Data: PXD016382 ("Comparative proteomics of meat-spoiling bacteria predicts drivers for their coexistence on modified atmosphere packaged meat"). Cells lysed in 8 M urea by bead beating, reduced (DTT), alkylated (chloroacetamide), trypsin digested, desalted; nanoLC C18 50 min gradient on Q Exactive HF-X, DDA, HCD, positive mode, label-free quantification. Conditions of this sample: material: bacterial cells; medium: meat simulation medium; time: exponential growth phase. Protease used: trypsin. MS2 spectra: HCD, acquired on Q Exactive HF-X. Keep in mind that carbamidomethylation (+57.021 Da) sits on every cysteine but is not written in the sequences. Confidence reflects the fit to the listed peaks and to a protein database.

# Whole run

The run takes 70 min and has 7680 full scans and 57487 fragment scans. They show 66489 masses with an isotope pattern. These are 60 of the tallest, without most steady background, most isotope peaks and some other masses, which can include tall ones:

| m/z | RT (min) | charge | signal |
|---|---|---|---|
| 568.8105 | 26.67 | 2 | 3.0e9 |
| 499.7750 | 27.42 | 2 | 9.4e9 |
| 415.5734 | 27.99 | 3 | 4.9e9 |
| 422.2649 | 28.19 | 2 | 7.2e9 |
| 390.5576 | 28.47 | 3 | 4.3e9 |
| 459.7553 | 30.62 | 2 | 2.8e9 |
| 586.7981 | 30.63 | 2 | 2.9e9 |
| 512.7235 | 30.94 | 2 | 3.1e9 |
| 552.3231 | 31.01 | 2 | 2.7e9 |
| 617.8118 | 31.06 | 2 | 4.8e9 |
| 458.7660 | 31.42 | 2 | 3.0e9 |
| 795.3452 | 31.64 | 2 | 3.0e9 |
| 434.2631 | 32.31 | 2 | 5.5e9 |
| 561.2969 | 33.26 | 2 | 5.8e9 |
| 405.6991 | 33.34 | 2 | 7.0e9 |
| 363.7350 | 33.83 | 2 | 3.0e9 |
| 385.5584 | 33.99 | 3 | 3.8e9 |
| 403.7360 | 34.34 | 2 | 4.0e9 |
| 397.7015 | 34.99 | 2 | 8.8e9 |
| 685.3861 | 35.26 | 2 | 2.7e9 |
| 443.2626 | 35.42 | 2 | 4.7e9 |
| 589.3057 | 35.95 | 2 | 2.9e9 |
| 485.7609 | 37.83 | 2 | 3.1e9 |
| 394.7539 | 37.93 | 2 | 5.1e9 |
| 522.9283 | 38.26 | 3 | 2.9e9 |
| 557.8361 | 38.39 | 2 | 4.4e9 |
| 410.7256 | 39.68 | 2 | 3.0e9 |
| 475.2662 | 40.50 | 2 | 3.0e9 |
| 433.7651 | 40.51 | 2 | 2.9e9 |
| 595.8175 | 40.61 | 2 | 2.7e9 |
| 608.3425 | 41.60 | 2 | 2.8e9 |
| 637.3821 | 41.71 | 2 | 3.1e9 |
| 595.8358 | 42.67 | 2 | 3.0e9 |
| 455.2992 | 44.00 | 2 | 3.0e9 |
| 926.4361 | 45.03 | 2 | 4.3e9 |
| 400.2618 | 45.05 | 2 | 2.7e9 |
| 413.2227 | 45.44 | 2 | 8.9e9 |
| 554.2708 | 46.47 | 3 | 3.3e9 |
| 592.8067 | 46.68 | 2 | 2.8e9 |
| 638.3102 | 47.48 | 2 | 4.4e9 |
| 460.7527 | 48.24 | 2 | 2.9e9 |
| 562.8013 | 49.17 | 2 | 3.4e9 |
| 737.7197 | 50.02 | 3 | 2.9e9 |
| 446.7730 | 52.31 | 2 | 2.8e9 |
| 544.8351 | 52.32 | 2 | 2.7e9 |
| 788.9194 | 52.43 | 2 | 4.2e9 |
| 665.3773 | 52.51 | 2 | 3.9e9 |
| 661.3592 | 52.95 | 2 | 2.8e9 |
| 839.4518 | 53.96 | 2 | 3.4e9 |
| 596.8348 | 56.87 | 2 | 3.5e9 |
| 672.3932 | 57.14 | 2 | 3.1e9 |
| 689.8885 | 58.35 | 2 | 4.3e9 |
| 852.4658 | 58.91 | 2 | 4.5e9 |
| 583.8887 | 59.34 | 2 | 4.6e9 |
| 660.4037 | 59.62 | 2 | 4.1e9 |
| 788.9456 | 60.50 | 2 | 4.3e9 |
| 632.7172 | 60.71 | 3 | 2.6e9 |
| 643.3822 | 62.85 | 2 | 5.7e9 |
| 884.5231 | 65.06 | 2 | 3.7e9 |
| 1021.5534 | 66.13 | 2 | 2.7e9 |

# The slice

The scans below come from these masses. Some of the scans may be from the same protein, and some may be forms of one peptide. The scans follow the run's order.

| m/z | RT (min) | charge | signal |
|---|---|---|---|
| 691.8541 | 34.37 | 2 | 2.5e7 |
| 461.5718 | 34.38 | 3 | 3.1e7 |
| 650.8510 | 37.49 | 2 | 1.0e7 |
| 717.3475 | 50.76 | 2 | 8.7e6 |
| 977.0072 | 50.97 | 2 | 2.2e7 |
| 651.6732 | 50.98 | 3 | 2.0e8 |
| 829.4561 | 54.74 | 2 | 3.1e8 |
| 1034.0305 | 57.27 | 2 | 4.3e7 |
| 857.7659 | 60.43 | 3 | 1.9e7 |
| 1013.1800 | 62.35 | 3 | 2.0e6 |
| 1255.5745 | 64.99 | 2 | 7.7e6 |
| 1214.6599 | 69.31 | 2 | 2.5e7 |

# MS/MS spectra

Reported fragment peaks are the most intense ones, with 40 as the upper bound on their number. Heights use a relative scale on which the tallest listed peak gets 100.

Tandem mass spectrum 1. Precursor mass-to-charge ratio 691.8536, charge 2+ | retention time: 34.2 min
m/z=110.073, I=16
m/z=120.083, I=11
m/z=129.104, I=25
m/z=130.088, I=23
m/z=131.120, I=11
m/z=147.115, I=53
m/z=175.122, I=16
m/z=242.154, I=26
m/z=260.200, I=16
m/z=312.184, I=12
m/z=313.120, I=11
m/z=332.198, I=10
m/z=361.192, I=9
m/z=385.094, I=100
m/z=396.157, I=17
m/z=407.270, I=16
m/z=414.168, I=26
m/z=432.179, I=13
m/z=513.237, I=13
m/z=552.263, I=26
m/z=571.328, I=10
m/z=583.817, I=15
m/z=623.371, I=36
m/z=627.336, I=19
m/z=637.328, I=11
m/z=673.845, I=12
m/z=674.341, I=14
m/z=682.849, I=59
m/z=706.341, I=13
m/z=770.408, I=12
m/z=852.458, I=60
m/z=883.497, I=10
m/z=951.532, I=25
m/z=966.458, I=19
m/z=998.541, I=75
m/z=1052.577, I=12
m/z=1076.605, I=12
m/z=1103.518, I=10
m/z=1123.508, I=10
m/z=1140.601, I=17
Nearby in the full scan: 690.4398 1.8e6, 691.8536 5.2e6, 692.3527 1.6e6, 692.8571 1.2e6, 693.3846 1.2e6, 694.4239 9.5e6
Peptide call: ESNTVSKDDFIK - confident, 99%
From: Threonine--tRNA ligase (thrS, A0A2X0S0J4)
Ion assignments: y1 at 147.115; y2 at 260.200; y3 at 407.270; y5 at 637.328; y7 at 852.458; y8 at 951.532; y9 at 1052.577; y10 2+ at 583.817; y11 2+ at 627.336; b4 at 432.179; b10 at 1123.508; y1-H2O at 129.104; y1-NH3 at 130.088; b3-H2O at 313.120; b4-H2O at 414.168; b5-H2O at 513.237; prec-H2O 2+ at 682.849; imm F at 120.083
Another precursor seems to contribute: IQEQLM[+15.9949]PTIHR [z=2] - y1 at 175.122; b2 at 242.154; y2 at 312.184; y5 at 623.371; y6 at 770.408; y7 at 883.497; y9 at 1140.601

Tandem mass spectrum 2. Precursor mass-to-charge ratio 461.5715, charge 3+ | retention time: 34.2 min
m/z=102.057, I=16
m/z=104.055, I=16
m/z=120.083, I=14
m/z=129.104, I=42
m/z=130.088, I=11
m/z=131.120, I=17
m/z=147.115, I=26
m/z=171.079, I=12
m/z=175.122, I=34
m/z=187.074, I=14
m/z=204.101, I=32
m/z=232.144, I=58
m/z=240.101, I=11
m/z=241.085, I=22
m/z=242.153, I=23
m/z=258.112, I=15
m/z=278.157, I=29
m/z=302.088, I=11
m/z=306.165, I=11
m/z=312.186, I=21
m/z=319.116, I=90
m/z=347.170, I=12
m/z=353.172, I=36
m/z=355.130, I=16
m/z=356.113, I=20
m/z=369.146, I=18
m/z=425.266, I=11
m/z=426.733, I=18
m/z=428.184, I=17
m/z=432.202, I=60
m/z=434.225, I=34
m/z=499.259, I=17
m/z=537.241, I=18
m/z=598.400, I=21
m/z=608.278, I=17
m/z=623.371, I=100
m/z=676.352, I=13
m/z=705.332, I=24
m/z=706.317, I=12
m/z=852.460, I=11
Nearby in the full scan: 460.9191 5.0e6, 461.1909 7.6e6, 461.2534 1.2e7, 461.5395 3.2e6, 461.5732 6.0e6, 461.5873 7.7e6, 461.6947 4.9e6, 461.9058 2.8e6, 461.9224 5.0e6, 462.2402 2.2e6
Peptide call: ESNTVSKDDFIK - tentative, 60% / anything else - tentative, 40%
From: Threonine--tRNA ligase (thrS, A0A2X0S0J4), if the peptide is right
Ion assignments: y1 at 147.115; y7 at 852.460; y7 2+ at 426.733; y1-NH3 at 130.088; a1 at 102.057; imm F at 120.083

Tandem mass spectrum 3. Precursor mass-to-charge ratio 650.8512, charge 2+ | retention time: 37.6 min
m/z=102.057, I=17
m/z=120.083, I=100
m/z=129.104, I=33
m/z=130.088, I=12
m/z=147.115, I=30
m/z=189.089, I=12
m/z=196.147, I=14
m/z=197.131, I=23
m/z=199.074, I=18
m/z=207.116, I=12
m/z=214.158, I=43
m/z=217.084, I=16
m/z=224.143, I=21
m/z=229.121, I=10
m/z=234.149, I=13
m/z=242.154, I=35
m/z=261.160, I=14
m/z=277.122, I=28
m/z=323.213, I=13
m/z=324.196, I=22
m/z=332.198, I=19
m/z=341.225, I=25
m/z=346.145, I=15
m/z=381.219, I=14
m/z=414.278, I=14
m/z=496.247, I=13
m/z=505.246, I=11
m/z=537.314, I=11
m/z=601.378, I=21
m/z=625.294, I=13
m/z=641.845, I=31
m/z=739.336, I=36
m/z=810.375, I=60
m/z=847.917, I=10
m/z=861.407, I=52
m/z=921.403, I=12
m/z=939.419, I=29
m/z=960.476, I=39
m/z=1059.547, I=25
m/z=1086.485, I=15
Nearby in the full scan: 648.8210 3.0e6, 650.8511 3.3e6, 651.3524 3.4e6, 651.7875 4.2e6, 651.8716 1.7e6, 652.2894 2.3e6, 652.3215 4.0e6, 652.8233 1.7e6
Peptide call: QLVVGDEEVANK - confident, 99%
From: Threonine--tRNA ligase (thrS, A0A2X0S0J4)
Ion assignments: y1 at 147.115; y2 at 261.160; y3 at 332.198; y8 at 861.407; y9 at 960.476; y10 at 1059.547; b2 at 242.154; b3 at 341.225; y1-H2O at 129.104; y1-NH3 at 130.088; b2-H2O at 224.143; b3-H2O at 323.213; b3-NH3 at 324.196; a2 at 214.158; prec-H2O 2+ at 641.845; imm E at 102.057

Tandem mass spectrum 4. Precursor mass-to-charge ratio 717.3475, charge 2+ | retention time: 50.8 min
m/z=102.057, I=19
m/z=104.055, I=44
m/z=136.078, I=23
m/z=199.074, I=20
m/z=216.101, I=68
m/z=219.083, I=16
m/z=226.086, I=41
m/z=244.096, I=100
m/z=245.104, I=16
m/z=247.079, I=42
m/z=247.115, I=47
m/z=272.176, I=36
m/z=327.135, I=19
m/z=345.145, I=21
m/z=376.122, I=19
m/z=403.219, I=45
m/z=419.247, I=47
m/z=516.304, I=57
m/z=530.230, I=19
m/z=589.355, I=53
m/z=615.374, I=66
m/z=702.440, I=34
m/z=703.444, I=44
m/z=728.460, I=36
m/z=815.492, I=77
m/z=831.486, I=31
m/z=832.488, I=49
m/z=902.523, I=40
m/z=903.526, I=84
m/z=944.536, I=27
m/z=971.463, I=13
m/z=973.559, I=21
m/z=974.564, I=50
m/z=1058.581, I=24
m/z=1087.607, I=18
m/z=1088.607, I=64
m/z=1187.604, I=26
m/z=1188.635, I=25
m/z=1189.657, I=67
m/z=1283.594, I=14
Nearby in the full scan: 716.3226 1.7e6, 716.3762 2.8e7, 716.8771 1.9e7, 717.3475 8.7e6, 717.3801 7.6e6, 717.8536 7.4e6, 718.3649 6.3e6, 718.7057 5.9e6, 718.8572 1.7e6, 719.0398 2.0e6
Peptide call: MDENESLVLRPM - confident, 99%
From: Threonine--tRNA ligase (thrS, A0A2X0S0J4)
Ion assignments: y2 at 247.115; y3 at 403.219; y4 at 516.304; y5 at 615.374; y6 at 728.460; y7 at 815.492; y8 at 944.536; y9 at 1058.581; b2 at 247.079; b3 at 376.122; a2 at 219.083; imm E at 102.057; imm M at 104.055

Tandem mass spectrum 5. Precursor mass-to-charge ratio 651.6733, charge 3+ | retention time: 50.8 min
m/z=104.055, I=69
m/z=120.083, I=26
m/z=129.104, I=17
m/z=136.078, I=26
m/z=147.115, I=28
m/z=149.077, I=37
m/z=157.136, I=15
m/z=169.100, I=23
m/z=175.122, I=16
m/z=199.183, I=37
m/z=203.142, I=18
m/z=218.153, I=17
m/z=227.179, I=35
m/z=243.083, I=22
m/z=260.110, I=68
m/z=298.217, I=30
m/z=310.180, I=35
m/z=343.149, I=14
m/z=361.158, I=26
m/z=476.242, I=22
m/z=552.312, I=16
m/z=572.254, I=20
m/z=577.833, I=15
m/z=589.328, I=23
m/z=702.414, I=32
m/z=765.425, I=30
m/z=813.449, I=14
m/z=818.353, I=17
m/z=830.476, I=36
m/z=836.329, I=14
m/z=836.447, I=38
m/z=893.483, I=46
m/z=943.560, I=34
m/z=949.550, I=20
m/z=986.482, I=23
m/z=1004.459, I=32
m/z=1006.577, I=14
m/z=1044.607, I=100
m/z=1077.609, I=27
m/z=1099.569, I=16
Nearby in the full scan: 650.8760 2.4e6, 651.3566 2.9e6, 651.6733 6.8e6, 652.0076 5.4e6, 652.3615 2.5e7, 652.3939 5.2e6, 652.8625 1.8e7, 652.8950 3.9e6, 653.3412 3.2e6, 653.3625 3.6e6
Peptide call: GYDHVYTPALANVELYK - fairly confident, 90%
From: Threonine--tRNA ligase (thrS, A0A2X0S0J4)
Ion assignments: y1 at 147.115; y2 at 310.180; y4 at 552.312; y6 at 765.425; y8 at 949.550; b5 at 572.254; b9 at 1004.459; y1-H2O at 129.104; b7-H2O at 818.353; imm Y at 136.078
Another precursor seems to contribute: MQTLQLIEEAK [z=2] - y2 at 218.153; b2 at 260.110; b3 at 361.158; y4 at 476.242; y5 at 589.328; y6 at 702.414; y7 at 830.476; y8 at 943.560; y9 at 1044.607

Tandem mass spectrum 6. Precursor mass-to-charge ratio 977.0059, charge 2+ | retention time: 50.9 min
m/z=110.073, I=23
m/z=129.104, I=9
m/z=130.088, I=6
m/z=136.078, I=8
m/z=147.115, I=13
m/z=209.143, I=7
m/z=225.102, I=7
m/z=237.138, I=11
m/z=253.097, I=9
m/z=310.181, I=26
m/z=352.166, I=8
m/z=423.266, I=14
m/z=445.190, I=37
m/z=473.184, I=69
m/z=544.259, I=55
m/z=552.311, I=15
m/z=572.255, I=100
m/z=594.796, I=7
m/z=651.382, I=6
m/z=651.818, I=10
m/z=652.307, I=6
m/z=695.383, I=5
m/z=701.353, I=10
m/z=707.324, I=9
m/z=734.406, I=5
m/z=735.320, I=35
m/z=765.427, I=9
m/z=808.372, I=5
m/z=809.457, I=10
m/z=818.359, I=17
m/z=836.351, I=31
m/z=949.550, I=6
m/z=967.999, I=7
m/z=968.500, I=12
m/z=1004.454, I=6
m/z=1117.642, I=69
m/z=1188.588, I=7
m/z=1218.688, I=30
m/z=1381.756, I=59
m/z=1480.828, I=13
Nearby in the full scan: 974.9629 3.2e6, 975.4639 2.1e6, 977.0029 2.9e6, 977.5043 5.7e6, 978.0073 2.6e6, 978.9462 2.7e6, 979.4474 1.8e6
Same neutral mass as scan 5, in a different charge state and at about the same time. Recurring here: scan 5's b5, b9, y1, y2, y4, y6 and y8.
Peptide call: GYDHVYTPALANVELYK - confident, 99%
From: Threonine--tRNA ligase (thrS, A0A2X0S0J4)
Ion assignments: y1 at 147.115; y2 at 310.181; y3 at 423.266; y4 at 552.311; y5 at 651.382; y6 at 765.427; y8 at 949.550; y10 at 1117.642; y11 at 1218.688; y12 at 1381.756; y13 at 1480.828; b4 at 473.184; b5 at 572.255; b6 at 735.320; b9 at 1004.454; b11 at 1188.588; b11 2+ at 594.796; b12 2+ at 651.818; b13 2+ at 701.353; y1-H2O at 129.104; y1-NH3 at 130.088; b7-H2O at 818.359; a4 at 445.190; a5 at 544.259; a6 at 707.324; prec-H2O 2+ at 967.999; prec-NH3 2+ at 968.500; int HV-CO at 209.143; int DH-CO at 225.102; int HV at 237.138; int DH at 253.097; int DHV at 352.166; imm H at 110.073; imm Y at 136.078

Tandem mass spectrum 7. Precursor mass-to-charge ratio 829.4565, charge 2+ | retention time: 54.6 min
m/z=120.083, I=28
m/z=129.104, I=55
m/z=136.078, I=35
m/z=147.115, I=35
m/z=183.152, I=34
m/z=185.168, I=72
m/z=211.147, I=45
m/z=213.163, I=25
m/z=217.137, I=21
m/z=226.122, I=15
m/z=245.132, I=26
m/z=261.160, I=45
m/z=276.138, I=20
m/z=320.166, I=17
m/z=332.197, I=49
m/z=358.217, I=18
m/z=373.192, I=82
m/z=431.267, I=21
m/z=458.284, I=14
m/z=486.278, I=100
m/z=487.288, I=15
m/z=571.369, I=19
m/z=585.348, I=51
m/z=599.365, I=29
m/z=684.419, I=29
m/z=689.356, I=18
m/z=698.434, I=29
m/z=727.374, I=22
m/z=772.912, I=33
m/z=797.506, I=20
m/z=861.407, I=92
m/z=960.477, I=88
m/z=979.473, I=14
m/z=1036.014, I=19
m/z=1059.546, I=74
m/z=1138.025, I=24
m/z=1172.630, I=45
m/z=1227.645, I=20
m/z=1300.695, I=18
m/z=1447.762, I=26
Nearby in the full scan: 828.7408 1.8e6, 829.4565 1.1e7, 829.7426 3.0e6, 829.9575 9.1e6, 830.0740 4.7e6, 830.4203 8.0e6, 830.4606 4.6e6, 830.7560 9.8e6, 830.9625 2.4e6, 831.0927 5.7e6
Compared with scan 3, this peptide measures about 357.21 Da heavier. Shared peaks include scan 3's y1, y2, y3, y8, y9 and y10. Shifted by that mass: that scan's b2 to 599.365 (b5 here), b3 to 698.434 (b6 here).
Peptide call: IPFQLVVGDEEVANK - confident, 99%
From: Threonine--tRNA ligase (thrS, A0A2X0S0J4)
Ion assignments: y1 at 147.115; y2 at 261.160; y3 at 332.197; y4 at 431.267; y6 at 689.356; y8 at 861.407; y9 at 960.477; y10 at 1059.546; y11 at 1172.630; y12 at 1300.695; y13 at 1447.762; y14 2+ at 772.912; b2 at 211.147; b3 at 358.217; b4 at 486.278; b5 at 599.365; b6 at 698.434; b7 at 797.506; b11 at 1227.645; y1-H2O at 129.104; a2 at 183.152; a4 at 458.284; a5 at 571.369; int LV-CO at 185.168; int LV at 213.163; int PF-CO at 217.137; int PF at 245.132; int FQ at 276.138; int PFQ at 373.192; int PFQLV at 585.348; int PFQLVV at 684.419; imm F at 120.083

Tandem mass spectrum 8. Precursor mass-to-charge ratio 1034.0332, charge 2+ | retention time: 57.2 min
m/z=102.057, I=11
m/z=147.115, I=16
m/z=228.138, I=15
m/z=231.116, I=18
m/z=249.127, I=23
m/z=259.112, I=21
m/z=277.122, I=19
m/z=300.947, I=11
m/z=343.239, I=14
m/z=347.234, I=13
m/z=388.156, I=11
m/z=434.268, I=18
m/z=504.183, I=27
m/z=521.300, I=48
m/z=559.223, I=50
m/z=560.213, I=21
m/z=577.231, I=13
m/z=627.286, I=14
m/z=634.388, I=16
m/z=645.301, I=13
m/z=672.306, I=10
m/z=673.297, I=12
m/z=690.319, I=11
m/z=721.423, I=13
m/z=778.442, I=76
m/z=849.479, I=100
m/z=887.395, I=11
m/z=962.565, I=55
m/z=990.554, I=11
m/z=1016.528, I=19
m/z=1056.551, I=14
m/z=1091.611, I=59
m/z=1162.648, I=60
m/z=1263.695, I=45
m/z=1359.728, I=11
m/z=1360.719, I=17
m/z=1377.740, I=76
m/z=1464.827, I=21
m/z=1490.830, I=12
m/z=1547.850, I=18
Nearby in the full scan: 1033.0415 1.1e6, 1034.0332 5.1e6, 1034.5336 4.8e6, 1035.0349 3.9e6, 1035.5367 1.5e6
Peptide call: EFENGLNTAEIAGSISSSLK - confident, 99%
From: Threonine--tRNA ligase (thrS, A0A2X0S0J4)
Ion assignments: y1 at 147.115; y3 at 347.234; y4 at 434.268; y5 at 521.300; y6 at 634.388; y7 at 721.423; y8 at 778.442; y9 at 849.479; y10 at 962.565; y11 at 1091.611; y12 at 1162.648; y13 at 1263.695; y14 at 1377.740; y15 at 1490.830; y16 at 1547.850; b2 at 277.122; b5 at 577.231; b6 at 690.319; y14-H2O at 1359.728; y14-NH3 at 1360.719; b2-H2O at 259.112; b3-H2O at 388.156; b5-H2O at 559.223; b6-H2O at 672.306; b6-NH3 at 673.297; b8-H2O at 887.395; a1 at 102.057; a2 at 249.127; int LN at 228.138

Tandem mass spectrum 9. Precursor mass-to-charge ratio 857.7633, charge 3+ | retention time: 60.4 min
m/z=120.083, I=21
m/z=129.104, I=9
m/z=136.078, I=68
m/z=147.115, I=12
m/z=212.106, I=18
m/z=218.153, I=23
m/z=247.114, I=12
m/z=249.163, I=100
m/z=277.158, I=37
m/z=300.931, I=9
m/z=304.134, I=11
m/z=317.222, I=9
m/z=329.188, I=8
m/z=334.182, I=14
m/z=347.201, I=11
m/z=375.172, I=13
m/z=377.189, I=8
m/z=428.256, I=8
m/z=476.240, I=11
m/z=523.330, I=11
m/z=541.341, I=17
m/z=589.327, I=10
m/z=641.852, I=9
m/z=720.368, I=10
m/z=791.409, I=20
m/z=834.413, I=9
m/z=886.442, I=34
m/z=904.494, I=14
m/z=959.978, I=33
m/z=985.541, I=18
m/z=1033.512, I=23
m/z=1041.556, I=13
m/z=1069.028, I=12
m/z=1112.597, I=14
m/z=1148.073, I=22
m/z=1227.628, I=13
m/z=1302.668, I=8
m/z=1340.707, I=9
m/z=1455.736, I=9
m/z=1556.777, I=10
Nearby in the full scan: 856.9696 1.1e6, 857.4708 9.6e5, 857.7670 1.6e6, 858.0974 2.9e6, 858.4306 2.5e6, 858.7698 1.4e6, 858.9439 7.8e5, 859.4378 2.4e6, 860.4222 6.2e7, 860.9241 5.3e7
Peptide call: IYGTAFFSQTDLDAHLAMLEEAK - confident, 99%
From: Threonine--tRNA ligase (thrS, A0A2X0S0J4)
Ion assignments: y1 at 147.115; y2 at 218.153; y3 at 347.201; y4 at 476.240; y5 at 589.327; y6 at 720.368; y7 at 791.409; y8 at 904.494; y9 at 1041.556; y10 at 1112.597; y11 at 1227.628; y12 at 1340.707; y13 at 1455.736; y14 at 1556.777; y16 2+ at 886.442; y17 2+ at 959.978; y18 2+ at 1033.512; y19 2+ at 1069.028; y21 2+ at 1148.073; b2 at 277.158; b3 at 334.182; y1-H2O at 129.104; y3-H2O at 329.188; y15-NH3 2+ at 834.413; a2 at 249.163; int GTAF at 377.189; imm F at 120.083; imm Y at 136.078

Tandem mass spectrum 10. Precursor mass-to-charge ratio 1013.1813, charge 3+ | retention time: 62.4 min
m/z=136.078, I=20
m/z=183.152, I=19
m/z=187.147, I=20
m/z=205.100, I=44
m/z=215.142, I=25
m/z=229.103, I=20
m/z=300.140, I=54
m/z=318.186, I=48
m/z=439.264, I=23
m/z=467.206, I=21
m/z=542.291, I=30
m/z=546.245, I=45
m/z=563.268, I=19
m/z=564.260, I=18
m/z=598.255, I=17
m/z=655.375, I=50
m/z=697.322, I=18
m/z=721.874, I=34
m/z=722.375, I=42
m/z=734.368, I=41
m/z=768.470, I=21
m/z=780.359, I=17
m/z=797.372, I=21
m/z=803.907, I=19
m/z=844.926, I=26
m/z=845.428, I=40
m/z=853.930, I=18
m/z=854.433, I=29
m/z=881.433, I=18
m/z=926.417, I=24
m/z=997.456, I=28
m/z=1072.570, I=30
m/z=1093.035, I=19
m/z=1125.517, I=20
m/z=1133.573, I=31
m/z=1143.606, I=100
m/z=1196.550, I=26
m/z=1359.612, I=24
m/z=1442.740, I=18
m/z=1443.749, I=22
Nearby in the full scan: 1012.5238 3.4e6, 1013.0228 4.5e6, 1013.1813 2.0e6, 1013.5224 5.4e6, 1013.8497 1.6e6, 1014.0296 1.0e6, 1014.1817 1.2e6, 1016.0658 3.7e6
Peptide call: LELIDAIPEDQQVTLYAQAEYADLCR - fairly confident, 90%
From: Threonine--tRNA ligase (thrS, A0A2X0S0J4)
Ion assignments: y4 at 563.268; y6 at 797.372; y7 at 926.417; y8 at 997.456; y9 at 1125.517; y10 at 1196.550; y11 at 1359.612; b6 at 655.375; y4-NH3 at 546.245; a2 at 215.142; int PEDQQ at 598.255; int PEDQQV at 697.322; imm Y at 136.078

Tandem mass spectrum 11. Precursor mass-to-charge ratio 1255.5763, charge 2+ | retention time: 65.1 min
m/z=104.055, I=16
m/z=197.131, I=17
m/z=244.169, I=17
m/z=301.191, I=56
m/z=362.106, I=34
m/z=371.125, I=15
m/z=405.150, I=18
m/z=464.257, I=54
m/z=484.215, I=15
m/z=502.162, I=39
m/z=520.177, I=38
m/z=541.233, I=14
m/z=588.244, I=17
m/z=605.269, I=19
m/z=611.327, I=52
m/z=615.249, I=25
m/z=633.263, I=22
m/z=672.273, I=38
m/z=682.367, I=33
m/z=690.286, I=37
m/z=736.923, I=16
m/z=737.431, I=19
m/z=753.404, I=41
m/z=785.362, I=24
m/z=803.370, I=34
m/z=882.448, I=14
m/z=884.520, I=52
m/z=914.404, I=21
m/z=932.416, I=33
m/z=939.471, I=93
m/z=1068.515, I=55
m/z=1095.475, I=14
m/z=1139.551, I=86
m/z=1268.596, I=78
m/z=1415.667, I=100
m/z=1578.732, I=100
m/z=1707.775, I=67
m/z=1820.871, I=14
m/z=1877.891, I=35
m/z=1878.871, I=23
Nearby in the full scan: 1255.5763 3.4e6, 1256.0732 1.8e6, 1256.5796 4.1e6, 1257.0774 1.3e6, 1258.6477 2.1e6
Peptide call: SAMDDLGLEYFEAEGEAAFYGPK - confident, 99%
From: Threonine--tRNA ligase (thrS, A0A2X0S0J4)
Ion assignments: y2 at 244.169; y3 at 301.191; y4 at 464.257; y5 at 611.327; y6 at 682.367; y7 at 753.404; y8 at 882.448; y9 at 939.471; y10 at 1068.515; y11 at 1139.551; y12 at 1268.596; y13 at 1415.667; y14 at 1578.732; y15 at 1707.775; y16 at 1820.871; y17 at 1877.891; b4 at 405.150; b5 at 520.177; b6 at 633.263; b7 at 690.286; b8 at 803.370; b9 at 932.416; b10 at 1095.475; b5-H2O at 502.162; b6-H2O at 615.249; b7-H2O at 672.273; b8-H2O at 785.362; b9-H2O at 914.404; a6 at 605.269; int MDD at 362.106; imm M at 104.055

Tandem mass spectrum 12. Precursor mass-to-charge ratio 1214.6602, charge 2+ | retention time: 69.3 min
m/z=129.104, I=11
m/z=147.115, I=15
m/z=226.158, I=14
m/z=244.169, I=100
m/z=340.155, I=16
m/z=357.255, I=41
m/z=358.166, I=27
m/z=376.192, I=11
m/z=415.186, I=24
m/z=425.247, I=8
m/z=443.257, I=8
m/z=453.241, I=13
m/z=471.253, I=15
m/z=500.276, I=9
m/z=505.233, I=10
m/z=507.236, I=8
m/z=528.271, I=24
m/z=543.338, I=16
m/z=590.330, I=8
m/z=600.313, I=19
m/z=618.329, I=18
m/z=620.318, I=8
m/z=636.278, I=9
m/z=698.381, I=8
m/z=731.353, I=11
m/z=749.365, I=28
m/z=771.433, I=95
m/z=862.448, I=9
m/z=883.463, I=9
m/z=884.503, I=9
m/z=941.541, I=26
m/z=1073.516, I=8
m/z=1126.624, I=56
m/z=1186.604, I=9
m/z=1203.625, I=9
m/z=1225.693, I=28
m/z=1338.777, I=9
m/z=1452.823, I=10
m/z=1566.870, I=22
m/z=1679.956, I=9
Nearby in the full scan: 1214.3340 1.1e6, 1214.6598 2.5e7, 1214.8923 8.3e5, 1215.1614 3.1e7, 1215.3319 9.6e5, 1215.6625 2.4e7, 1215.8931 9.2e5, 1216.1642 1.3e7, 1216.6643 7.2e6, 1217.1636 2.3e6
Peptide call: ELDLFMINNLVGQGLPMWLPK - confident, 99%
From: Threonine--tRNA ligase (thrS, A0A2X0S0J4)
Ion assignments: y1 at 147.115; y2 at 244.169; y3 at 357.255; y4 at 543.338; y6 at 771.433; y8 at 941.541; y10 at 1126.624; y11 at 1225.693; y12 at 1338.777; y13 at 1452.823; y14 at 1566.870; y15 at 1679.956; b3 at 358.166; b4 at 471.253; b5 at 618.329; b6 at 749.365; b7 at 862.448; b10 at 1203.625; y1-H2O at 129.104; y2-H2O at 226.158; b3-H2O at 340.155; b4-H2O at 453.241; b5-H2O at 600.313; b6-H2O at 731.353; b9-NH3 at 1073.516; b10-NH3 at 1186.604; a4 at 443.257; a5 at 590.330; int DLF at 376.192; int PMW at 415.186; int DLFM at 507.236; int LPMW at 528.271

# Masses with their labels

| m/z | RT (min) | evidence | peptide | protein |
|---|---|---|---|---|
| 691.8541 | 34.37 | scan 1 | ESNTVSKDDFIK | thrS |
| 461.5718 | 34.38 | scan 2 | ESNTVSKDDFIK (uncertain) | thrS, if the peptide is right |
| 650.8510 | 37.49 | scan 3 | QLVVGDEEVANK | thrS |
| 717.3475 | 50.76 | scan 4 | MDENESLVLRPM | thrS |
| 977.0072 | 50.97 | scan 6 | GYDHVYTPALANVELYK | thrS |
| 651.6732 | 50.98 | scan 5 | GYDHVYTPALANVELYK | thrS |
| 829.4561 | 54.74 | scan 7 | IPFQLVVGDEEVANK | thrS |
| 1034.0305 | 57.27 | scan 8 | EFENGLNTAEIAGSISSSLK | thrS |
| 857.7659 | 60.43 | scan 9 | IYGTAFFSQTDLDAHLAMLEEAK | thrS |
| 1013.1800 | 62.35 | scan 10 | LELIDAIPEDQQVTLYAQAEYADLCR | thrS |
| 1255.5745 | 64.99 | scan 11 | SAMDDLGLEYFEAEGEAAFYGPK | thrS |
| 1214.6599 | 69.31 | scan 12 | ELDLFMINNLVGQGLPMWLPK | thrS |

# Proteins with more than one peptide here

- Scans 1, 3, 4, 5, 6, 7, 8, 9, 10, 11 and 12: 10 peptides of Threonine--tRNA ligase (thrS, A0A2X0S0J4). These scans cover residues 12-31, 154-179, 214-236, 246-266, 286-302, 320-331, 446-468, 594-608 and 619-630 of its 640 residues. Scan 2 may belong here too.